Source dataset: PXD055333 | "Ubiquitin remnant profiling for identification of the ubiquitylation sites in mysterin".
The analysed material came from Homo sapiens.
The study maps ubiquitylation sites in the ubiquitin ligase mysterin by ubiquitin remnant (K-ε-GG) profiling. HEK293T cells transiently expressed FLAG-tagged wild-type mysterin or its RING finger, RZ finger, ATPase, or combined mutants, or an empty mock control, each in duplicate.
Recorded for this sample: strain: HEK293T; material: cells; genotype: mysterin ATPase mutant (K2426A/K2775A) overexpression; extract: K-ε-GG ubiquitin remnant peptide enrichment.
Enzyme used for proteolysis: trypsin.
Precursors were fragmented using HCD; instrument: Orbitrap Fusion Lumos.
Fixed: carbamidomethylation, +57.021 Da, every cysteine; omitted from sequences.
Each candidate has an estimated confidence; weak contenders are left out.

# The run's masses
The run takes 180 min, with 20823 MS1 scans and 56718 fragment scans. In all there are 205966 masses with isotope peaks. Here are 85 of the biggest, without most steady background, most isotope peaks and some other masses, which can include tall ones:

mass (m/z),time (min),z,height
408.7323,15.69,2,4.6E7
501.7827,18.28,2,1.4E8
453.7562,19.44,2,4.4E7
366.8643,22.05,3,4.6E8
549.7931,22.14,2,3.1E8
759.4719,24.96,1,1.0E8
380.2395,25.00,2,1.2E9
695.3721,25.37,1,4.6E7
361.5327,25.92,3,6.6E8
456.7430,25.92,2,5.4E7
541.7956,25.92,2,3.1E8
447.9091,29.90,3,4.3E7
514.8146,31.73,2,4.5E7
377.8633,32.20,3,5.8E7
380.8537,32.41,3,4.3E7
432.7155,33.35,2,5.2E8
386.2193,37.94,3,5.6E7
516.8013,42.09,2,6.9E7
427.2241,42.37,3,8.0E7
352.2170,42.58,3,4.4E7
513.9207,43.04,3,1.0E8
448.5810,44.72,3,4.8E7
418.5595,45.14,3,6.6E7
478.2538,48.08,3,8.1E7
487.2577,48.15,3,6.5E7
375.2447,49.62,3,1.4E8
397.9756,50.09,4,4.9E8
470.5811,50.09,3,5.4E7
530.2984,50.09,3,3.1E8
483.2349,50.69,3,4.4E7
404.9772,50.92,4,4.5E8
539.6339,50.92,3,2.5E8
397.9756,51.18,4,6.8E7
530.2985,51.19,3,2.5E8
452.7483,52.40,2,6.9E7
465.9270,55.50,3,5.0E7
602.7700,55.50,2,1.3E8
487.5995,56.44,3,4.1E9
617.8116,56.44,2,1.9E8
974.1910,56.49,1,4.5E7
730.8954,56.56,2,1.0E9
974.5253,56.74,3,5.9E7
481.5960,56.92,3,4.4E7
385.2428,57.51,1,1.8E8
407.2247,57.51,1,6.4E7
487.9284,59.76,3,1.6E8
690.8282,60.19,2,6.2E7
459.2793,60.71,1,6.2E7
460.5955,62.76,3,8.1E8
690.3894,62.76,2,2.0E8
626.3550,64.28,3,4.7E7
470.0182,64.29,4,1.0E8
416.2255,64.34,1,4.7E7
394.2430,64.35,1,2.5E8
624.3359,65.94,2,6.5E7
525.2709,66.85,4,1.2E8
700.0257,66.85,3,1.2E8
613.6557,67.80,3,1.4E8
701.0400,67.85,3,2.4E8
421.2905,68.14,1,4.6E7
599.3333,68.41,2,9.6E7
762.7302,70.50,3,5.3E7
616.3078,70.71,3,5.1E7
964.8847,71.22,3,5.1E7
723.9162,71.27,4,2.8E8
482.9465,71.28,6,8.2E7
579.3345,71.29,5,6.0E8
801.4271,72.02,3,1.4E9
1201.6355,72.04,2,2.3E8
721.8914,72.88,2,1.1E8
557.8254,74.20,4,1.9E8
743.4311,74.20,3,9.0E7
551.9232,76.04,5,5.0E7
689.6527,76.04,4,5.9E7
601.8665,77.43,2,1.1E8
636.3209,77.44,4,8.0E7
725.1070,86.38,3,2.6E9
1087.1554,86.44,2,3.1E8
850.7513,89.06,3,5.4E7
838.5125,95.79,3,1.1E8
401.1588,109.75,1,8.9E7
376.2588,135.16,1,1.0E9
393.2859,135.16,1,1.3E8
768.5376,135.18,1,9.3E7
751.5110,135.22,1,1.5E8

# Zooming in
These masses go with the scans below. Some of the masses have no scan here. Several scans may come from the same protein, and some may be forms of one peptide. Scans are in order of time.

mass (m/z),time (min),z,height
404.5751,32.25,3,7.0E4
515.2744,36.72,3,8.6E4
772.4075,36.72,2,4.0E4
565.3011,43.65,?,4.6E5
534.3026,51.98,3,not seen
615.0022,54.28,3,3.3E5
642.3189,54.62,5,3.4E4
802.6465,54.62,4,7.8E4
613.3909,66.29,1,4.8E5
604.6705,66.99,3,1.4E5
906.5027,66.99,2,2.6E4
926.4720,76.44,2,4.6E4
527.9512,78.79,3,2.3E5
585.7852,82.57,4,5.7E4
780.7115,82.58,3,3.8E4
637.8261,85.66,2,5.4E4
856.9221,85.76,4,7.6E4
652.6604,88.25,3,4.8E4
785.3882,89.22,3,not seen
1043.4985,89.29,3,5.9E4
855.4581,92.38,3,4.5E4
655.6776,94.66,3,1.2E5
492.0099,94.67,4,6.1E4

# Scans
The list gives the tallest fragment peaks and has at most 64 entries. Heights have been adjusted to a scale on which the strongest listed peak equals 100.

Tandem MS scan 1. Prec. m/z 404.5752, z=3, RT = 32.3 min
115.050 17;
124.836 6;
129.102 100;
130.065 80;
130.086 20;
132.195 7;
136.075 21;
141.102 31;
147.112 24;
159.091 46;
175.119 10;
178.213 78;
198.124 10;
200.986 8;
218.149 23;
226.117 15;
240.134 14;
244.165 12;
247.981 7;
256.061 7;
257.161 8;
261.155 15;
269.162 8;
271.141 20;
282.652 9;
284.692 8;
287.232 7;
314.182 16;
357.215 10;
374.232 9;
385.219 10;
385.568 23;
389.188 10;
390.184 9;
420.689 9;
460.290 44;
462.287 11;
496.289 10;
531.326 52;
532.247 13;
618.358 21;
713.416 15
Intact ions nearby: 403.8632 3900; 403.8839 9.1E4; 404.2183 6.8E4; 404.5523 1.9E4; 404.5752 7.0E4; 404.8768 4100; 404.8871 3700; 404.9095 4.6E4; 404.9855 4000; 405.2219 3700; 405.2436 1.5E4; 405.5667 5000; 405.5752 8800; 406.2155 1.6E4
Ions assigned:
- 147.112: y1 +K
- 261.155: y2 +N
- 244.165: y4++ +LL
- 713.416: y6 +PE
- 357.215: y6++
- 257.161: b2 +KQ
- 129.102: y1-H2O
- 130.086: y1-NH3
- 240.134: b2-NH3
Putative IDs:
1) KQK(+114.04)PELLNK: probable
2) K(+114.04)QKPELLNK: unlikely
These differ only in where the modification sits.
Source protein: FACT complex subunit SPT16 (SUPT16H, Q9Y5B9)

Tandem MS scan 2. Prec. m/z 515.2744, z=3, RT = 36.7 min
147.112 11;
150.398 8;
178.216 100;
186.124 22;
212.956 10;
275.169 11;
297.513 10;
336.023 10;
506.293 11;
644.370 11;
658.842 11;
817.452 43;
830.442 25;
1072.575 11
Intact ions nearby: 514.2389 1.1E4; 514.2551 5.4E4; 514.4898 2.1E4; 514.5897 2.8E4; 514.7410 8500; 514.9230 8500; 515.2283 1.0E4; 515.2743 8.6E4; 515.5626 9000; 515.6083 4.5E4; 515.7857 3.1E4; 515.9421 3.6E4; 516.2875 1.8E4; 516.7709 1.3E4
Ions assigned:
- 147.112: y1 +K
- 275.169: y2 +Q
- 644.370: y5 +QQI
- 830.442: y7 +GE
- 1072.575: y8 +K(+114.04)
Putative IDs:
1) LTEQK(+114.04)GEQQIQK: probable
Source protein: FACT complex subunit SPT16 (SUPT16H, Q9Y5B9)

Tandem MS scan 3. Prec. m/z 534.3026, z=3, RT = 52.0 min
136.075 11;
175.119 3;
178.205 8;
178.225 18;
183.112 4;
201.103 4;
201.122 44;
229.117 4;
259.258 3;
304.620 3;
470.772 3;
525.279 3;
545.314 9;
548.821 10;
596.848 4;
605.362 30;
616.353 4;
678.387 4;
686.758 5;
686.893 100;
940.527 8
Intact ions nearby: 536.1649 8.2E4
Ions assigned:
- 175.119: y1 +R
- 545.314: y3 +QK(+114.04)
- 616.353: y4 +A
- 940.527: y7 +PNI
- 470.772: y7++
- 548.821: y8++ +R
- 605.362: y9++ +I
- 686.893: y10++ +Y
- 229.117: b2 +DL
- 596.848: y9-NH3++
- 678.387: y10-NH3++
- 201.122: a2
- 136.075: immonium Y
Putative IDs:
1) DLYIRPNIAQK(+114.04)R: confident
Source protein: FACT complex subunit SPT16 (SUPT16H, Q9Y5B9)

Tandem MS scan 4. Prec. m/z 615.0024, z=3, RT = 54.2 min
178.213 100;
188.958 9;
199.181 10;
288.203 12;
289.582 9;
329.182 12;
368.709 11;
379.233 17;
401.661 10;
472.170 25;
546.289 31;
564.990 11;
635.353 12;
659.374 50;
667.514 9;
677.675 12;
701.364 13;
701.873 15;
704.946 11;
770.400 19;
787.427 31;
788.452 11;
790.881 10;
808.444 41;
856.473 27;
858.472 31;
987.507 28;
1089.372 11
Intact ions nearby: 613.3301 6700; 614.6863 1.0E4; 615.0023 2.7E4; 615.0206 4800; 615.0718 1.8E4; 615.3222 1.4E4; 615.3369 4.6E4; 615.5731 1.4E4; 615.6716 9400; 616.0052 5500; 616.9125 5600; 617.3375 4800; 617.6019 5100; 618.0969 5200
Ions assigned:
- 288.203: y2 +LR
- 546.289: y4 +EE
- 659.374: y5 +I
- 787.427: y6 +Q
- 858.472: y7 +A
- 987.507: y8 +E
- 329.182: b3 +KAE
- 856.473: b7
- 770.400: y6-NH3
Putative IDs:
1) KAETK(+114.04)LAEAQIEELR: likely
2) K(+114.04)AETKLAEAQIEELR: unlikely
These differ only in where the modification sits.
Source protein: Diablo IAP-binding mitochondrial protein (DIABLO, Q9NR28)

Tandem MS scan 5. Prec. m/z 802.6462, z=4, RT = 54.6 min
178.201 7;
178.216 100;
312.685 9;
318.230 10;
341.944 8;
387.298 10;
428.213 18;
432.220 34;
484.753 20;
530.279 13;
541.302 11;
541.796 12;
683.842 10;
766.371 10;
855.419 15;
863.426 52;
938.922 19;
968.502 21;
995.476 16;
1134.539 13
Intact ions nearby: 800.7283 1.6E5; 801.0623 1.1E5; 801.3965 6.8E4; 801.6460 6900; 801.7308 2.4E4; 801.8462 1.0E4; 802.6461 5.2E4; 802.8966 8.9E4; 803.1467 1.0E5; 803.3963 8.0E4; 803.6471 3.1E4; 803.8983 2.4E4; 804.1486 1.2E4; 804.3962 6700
Ions assigned:
- 766.371: y7
- 863.426: y8 +P
- 432.220: y8++
- 855.419: b7
- 428.213: b7++
- 968.502: b8 +I
- 484.753: b8++
- 541.302: b9++ +I
Putative IDs:
1) KTHTCQVIIENVSK(+114.04)STSTSEPTTGCSLK: possible
Source protein: Zinc finger protein 280C (ZNF280C, Q8ND82), if the peptide is right

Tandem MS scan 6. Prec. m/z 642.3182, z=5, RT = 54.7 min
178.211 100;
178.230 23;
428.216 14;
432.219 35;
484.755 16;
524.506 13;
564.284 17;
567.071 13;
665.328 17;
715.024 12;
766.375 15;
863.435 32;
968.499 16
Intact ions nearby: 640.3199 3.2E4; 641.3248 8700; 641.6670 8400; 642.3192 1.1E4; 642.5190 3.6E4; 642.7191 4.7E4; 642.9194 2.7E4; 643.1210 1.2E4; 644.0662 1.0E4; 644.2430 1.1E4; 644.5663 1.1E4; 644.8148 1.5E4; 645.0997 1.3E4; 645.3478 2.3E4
Ions assigned:
- 564.284: y5
- 665.328: y6 +T
- 766.375: y7 +T
- 863.435: y8 +P
- 432.219: y8++
- 428.216: b7++
- 968.499: b8 +I
- 484.755: b8++
Putative IDs:
1) KTHTCQVIIENVSK(+114.04)STSTSEPTTGCSLK: possible
Source protein: Zinc finger protein 280C (ZNF280C, Q8ND82), if the peptide is right

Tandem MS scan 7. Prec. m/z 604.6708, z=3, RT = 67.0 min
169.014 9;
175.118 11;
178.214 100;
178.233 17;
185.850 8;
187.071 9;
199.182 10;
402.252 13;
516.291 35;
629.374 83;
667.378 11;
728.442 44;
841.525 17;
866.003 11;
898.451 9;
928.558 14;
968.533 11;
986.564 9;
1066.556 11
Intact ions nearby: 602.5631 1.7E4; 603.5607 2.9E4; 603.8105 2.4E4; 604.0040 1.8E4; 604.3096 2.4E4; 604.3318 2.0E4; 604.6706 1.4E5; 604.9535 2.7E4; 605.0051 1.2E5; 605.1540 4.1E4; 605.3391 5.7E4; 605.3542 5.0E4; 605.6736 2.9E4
Ions assigned:
- 175.118: y1 +R
- 516.291: y4 +NLN
- 629.374: y5 +I
- 728.442: y6 +V
- 841.525: y7 +L
- 928.558: y8 +S
- 187.071: b2 +EG
- 1066.556: b9-H2O
Putative IDs:
1) EGIVK(+114.04)QDSLVINLNR: confident
Source protein: FACT complex subunit SPT16 (SUPT16H, Q9Y5B9)

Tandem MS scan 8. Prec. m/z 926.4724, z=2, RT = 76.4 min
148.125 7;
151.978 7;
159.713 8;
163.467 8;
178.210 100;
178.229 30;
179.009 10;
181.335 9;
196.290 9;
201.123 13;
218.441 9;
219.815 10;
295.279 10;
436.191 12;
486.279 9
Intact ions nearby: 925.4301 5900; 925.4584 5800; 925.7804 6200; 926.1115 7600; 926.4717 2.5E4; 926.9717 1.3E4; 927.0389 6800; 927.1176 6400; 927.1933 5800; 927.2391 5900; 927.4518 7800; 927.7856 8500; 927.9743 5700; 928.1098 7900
Ions assigned:
- 436.191: y3 +CEK
- 201.123: b2 +SL
Putative IDs:
1) SLVEASSSGVSVLSLCEK: possible
Source protein: Proliferation-associated protein 2G4 (PA2G4, Q9UQ80), if the peptide is right

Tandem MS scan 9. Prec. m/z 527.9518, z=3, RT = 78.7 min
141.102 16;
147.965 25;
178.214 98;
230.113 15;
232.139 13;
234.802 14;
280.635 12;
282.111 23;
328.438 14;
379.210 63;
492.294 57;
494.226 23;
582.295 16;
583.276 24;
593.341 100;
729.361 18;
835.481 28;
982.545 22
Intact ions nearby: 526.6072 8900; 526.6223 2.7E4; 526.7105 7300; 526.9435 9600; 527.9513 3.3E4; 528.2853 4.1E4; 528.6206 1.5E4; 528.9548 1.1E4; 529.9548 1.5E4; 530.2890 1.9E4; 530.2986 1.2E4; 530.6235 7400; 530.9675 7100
Ions assigned:
- 232.139: y2 +GR
- 379.210: y3 +F
- 492.294: y4 +L
- 593.341: y5 +T
- 835.481: y6 +K(+114.04)
- 982.545: y7 +F
- 582.295: b6-H2O
- 583.276: b6-NH3
- 729.361: b7-H2O
- 230.113: a2
Putative IDs:
1) QEISAAFK(+114.04)TLFGR: confident
Source protein: Annexin A5 (ANXA5, P08758)

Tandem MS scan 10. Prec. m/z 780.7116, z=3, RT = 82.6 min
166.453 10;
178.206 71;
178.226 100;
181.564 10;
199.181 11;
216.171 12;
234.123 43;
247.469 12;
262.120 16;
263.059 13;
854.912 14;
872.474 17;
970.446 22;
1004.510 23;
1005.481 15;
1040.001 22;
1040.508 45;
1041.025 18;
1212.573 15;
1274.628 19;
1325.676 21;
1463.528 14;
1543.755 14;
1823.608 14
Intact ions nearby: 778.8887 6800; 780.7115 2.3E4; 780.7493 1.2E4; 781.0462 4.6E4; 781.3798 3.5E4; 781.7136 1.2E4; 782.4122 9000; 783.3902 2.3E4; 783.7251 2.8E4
Ions assigned:
- 970.446: y9
- 1212.573: y10 +K(+114.04)
- 1325.676: y11 +I
- 1543.755: y13 +SM
- 1040.001: y18++
- 262.120: b2 +NF
- 234.123: a2
- 1040.508: y18++ isotope
Putative IDs:
1) NFATSLYSMIK(+114.04)GDTSGDYKK: probable
Source protein: Annexin A5 (ANXA5, P08758)

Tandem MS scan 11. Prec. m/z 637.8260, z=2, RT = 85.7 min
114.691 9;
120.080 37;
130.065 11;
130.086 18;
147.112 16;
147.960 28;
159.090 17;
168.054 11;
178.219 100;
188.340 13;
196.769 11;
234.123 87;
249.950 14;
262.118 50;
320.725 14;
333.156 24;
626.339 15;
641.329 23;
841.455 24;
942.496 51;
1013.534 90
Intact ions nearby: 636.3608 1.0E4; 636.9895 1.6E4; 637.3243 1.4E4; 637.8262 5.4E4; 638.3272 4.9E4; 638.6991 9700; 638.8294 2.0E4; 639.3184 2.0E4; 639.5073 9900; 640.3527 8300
Ions assigned:
- 147.112: y1 +K
- 641.329: y5
- 841.455: y7 +SL
- 942.496: y8 +T
- 1013.534: y9 +A
- 262.118: b2 +NF
- 333.156: b3 +A
- 130.086: y1-NH3
- 234.123: a2
- 120.080: immonium F
Putative IDs:
1) NFATSLYSMIK: confident
Source protein: Annexin A5 (ANXA5, P08758)

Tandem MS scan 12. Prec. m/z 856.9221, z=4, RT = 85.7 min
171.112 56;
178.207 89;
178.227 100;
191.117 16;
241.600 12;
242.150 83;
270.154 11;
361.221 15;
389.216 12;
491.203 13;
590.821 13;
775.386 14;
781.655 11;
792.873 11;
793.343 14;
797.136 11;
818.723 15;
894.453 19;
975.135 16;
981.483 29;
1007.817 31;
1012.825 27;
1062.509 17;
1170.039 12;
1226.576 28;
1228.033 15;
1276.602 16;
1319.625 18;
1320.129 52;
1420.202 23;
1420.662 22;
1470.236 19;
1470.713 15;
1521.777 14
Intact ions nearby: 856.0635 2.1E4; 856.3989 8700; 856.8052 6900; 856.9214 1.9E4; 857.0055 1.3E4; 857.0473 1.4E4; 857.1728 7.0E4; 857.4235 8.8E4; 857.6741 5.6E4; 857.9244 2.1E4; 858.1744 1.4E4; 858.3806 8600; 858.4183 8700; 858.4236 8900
Ions assigned:
- 894.453: y7
- 981.483: y8 +S
- 1226.576: y19++
- 1319.625: y21++ +SV
- 1012.825: y25+++
- 171.112: b2 +GI
- 242.150: b3 +A
- 389.216: b4 +F
- 361.221: a4
- 1320.129: y21++ isotope
Putative IDs:
1) GIAFPTSISVNNCVCHFSPLK(+114.04)SDQDYILK: probable
Source protein: Proliferation-associated protein 2G4 (PA2G4, Q9UQ80)

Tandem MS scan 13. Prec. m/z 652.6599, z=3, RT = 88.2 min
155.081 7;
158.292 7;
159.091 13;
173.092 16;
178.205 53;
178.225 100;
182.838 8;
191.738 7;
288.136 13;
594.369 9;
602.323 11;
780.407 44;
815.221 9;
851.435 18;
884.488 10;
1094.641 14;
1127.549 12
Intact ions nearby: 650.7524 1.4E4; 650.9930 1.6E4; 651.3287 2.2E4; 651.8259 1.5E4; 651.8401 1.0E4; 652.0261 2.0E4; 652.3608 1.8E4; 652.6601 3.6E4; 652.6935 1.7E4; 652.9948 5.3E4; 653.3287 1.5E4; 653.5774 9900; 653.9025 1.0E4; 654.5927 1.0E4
Ions assigned:
- 780.407: y6
- 851.435: y7 +A
- 1127.549: y9 +FE
- 173.092: a2
- 159.091: immonium W
Putative IDs:
1) AEWSK(+114.04)LFEAPNFFQK: possible
Source protein: Poly(A) polymerase alpha (PAPOLA, P51003), if the peptide is right

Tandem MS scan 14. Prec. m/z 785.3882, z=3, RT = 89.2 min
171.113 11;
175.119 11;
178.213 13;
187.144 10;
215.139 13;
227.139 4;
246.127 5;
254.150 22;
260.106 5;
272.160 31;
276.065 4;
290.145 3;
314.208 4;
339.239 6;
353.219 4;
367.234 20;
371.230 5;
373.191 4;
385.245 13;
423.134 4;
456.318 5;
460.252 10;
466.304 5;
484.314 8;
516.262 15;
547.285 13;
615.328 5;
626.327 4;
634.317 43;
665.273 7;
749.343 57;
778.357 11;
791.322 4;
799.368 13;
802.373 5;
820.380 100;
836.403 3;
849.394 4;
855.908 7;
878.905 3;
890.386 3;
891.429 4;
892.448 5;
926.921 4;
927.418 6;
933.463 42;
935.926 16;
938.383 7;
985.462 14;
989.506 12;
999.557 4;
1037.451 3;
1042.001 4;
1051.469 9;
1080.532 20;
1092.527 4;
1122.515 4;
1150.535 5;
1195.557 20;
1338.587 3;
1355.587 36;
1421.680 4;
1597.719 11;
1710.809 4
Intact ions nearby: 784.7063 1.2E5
Ions assigned:
- 175.119: y1 +R
- 290.145: y2 +D
- 460.252: y4 +GL
- 547.285: y5 +S
- 634.317: y6 +S
- 749.343: y7 +D
- 820.380: y8 +A
- 933.463: y9 +L
- 1080.532: y10 +F
- 1195.557: y11 +D
- 1355.587: y12 +C
- 1597.719: y13 +K(+114.04)
- 799.368: y13++
- 1710.809: y14 +L
- 855.908: y14++
- 935.926: y15++ +C
- 985.462: y16++ +V
- 1042.001: y17++ +L
- 1092.527: y18++ +T
- 171.113: b2 +GI
- 272.160: b3 +T
- 385.245: b4 +L
- 484.314: b5 +V
- 999.557: b8 +CLK(+114.04)
- 1421.680: b11 +CDF
- 802.373: y8-H2O
- 926.921: y15-H2O++
- 927.418: y15-NH3++
- 254.150: b3-H2O
- 367.234: b4-H2O
- 466.304: b5-H2O
- 626.327: b6-H2O
- 456.318: a5
- 187.144: internal IT-CO
- 215.139: internal IT
- 260.106: internal VC
- 276.065: internal CD
- 314.208: internal TLV
- 373.191: internal LVC
- 423.134: internal CDF
- 516.262: internal CLK(+114.04)
- 615.328: internal VCLK(+114.04)
- 665.273: internal K(+114.04)CDF
Putative IDs:
1) GITLVCLK(+114.04)CDFLADSSGLDR: confident
Source protein: Zinc finger protein 280C (ZNF280C, Q8ND82)

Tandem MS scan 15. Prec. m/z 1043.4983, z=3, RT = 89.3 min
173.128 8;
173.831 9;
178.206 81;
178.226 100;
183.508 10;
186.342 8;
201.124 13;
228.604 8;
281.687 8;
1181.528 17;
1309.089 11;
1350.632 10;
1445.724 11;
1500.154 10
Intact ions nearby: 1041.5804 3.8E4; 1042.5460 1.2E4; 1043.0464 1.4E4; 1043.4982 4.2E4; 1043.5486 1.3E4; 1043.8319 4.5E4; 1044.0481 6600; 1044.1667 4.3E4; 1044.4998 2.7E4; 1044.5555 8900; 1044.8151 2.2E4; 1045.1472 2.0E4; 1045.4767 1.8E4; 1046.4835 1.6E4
Ions assigned:
- 1181.528: y11
- 1350.632: y25++
- 201.124: b2 +SL
- 173.128: a2
Putative IDs:
1) SLVEASSSGVSVLSLCEK(+114.04)GDAMIMEETGK: possible
Source protein: Proliferation-associated protein 2G4 (PA2G4, Q9UQ80), if the peptide is right

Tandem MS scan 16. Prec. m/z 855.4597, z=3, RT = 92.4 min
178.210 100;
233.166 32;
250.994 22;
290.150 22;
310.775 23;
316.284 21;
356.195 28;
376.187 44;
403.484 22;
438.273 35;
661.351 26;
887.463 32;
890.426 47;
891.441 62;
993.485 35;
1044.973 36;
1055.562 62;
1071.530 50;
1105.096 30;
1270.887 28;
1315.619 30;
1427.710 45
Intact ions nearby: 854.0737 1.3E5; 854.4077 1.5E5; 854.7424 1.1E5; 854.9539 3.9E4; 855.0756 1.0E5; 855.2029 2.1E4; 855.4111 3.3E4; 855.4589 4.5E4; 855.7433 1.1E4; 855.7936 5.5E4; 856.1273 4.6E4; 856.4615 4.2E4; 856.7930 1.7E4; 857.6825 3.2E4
Ions assigned:
- 887.463: y7
- 1071.530: y9 +PS
- 1427.710: y12 +LEN
- 1055.562: y19++
- 1105.096: y20++ +V
- 356.195: b2 +(+42.01)-AK(+114.04)
Putative IDs:
1) (+42.01)-AK(+114.04)VSVLNVAVLENPSPFHSPFR: possible
Source protein: Histone chaperone ASF1B (ASF1B, Q9NVP2), if the peptide is right

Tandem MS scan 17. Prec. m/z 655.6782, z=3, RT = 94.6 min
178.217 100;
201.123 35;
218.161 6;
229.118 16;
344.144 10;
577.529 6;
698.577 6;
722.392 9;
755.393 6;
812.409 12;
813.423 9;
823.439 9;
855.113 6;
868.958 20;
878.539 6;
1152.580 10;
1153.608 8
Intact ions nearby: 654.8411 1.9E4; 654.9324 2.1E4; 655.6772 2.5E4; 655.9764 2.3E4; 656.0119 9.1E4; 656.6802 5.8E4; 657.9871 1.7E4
Ions assigned:
- 722.392: y5
- 823.439: y6 +T
- 1152.580: y9 +SEL
- 812.409: y13++
- 868.958: y14++ +L
- 229.118: b2 +DL
- 813.423: b7
- 201.123: a2
- 344.144: internal LDD
Putative IDs:
1) DLLDDLKSELTGK(+114.04)FEK: probable
Source protein: Annexin A5 (ANXA5, P08758)

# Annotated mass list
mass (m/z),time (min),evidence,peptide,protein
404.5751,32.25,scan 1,KQK(+114.04)PELLNK (site uncertain),SUPT16H
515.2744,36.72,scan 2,LTEQK(+114.04)GEQQIQK,SUPT16H
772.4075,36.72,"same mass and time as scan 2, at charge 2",LTEQK(+114.04)GEQQIQK,SUPT16H
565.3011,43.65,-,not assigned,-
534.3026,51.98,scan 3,DLYIRPNIAQK(+114.04)R,SUPT16H
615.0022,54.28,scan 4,KAETK(+114.04)LAEAQIEELR (site uncertain),DIABLO
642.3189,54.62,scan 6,KTHTCQVIIENVSK(+114.04)STSTSEPTTGCSLK (uncertain),"ZNF280C, if the peptide is right"
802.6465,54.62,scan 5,KTHTCQVIIENVSK(+114.04)STSTSEPTTGCSLK (uncertain),"ZNF280C, if the peptide is right"
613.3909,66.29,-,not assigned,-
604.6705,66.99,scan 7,EGIVK(+114.04)QDSLVINLNR,SUPT16H
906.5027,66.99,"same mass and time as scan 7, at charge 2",EGIVK(+114.04)QDSLVINLNR,SUPT16H
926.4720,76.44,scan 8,SLVEASSSGVSVLSLCEK (uncertain),"PA2G4, if the peptide is right"
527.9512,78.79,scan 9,QEISAAFK(+114.04)TLFGR,ANXA5
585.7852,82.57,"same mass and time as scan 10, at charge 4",NFATSLYSMIK(+114.04)GDTSGDYKK,ANXA5
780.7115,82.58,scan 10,NFATSLYSMIK(+114.04)GDTSGDYKK,ANXA5
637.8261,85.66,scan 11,NFATSLYSMIK,ANXA5
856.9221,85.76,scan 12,GIAFPTSISVNNCVCHFSPLK(+114.04)SDQDYILK,PA2G4
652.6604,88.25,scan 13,AEWSK(+114.04)LFEAPNFFQK (uncertain),"PAPOLA, if the peptide is right"
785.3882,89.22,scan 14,GITLVCLK(+114.04)CDFLADSSGLDR,ZNF280C
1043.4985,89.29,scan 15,SLVEASSSGVSVLSLCEK(+114.04)GDAMIMEETGK (uncertain),"PA2G4, if the peptide is right"
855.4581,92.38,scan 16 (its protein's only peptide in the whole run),(+42.01)-AK(+114.04)VSVLNVAVLENPSPFHSPFR (uncertain),"ASF1B, if the peptide is right (rests on one peptide)"
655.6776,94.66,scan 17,DLLDDLKSELTGK(+114.04)FEK,ANXA5
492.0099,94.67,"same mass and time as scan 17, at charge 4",DLLDDLKSELTGK(+114.04)FEK,ANXA5

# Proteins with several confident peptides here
- Scans 1, 2, 3 and 7: 4 peptides of FACT complex subunit SPT16 (SUPT16H, Q9Y5B9). These scans cover residues 335-343, 493-504, 643-657 and 664-675 of its 1047 residues.
- Scans 9, 10, 11 and 17: 4 peptides of Annexin A5 (ANXA5, P08758). These scans cover residues 51-79 and 291-310 of its 320 residues.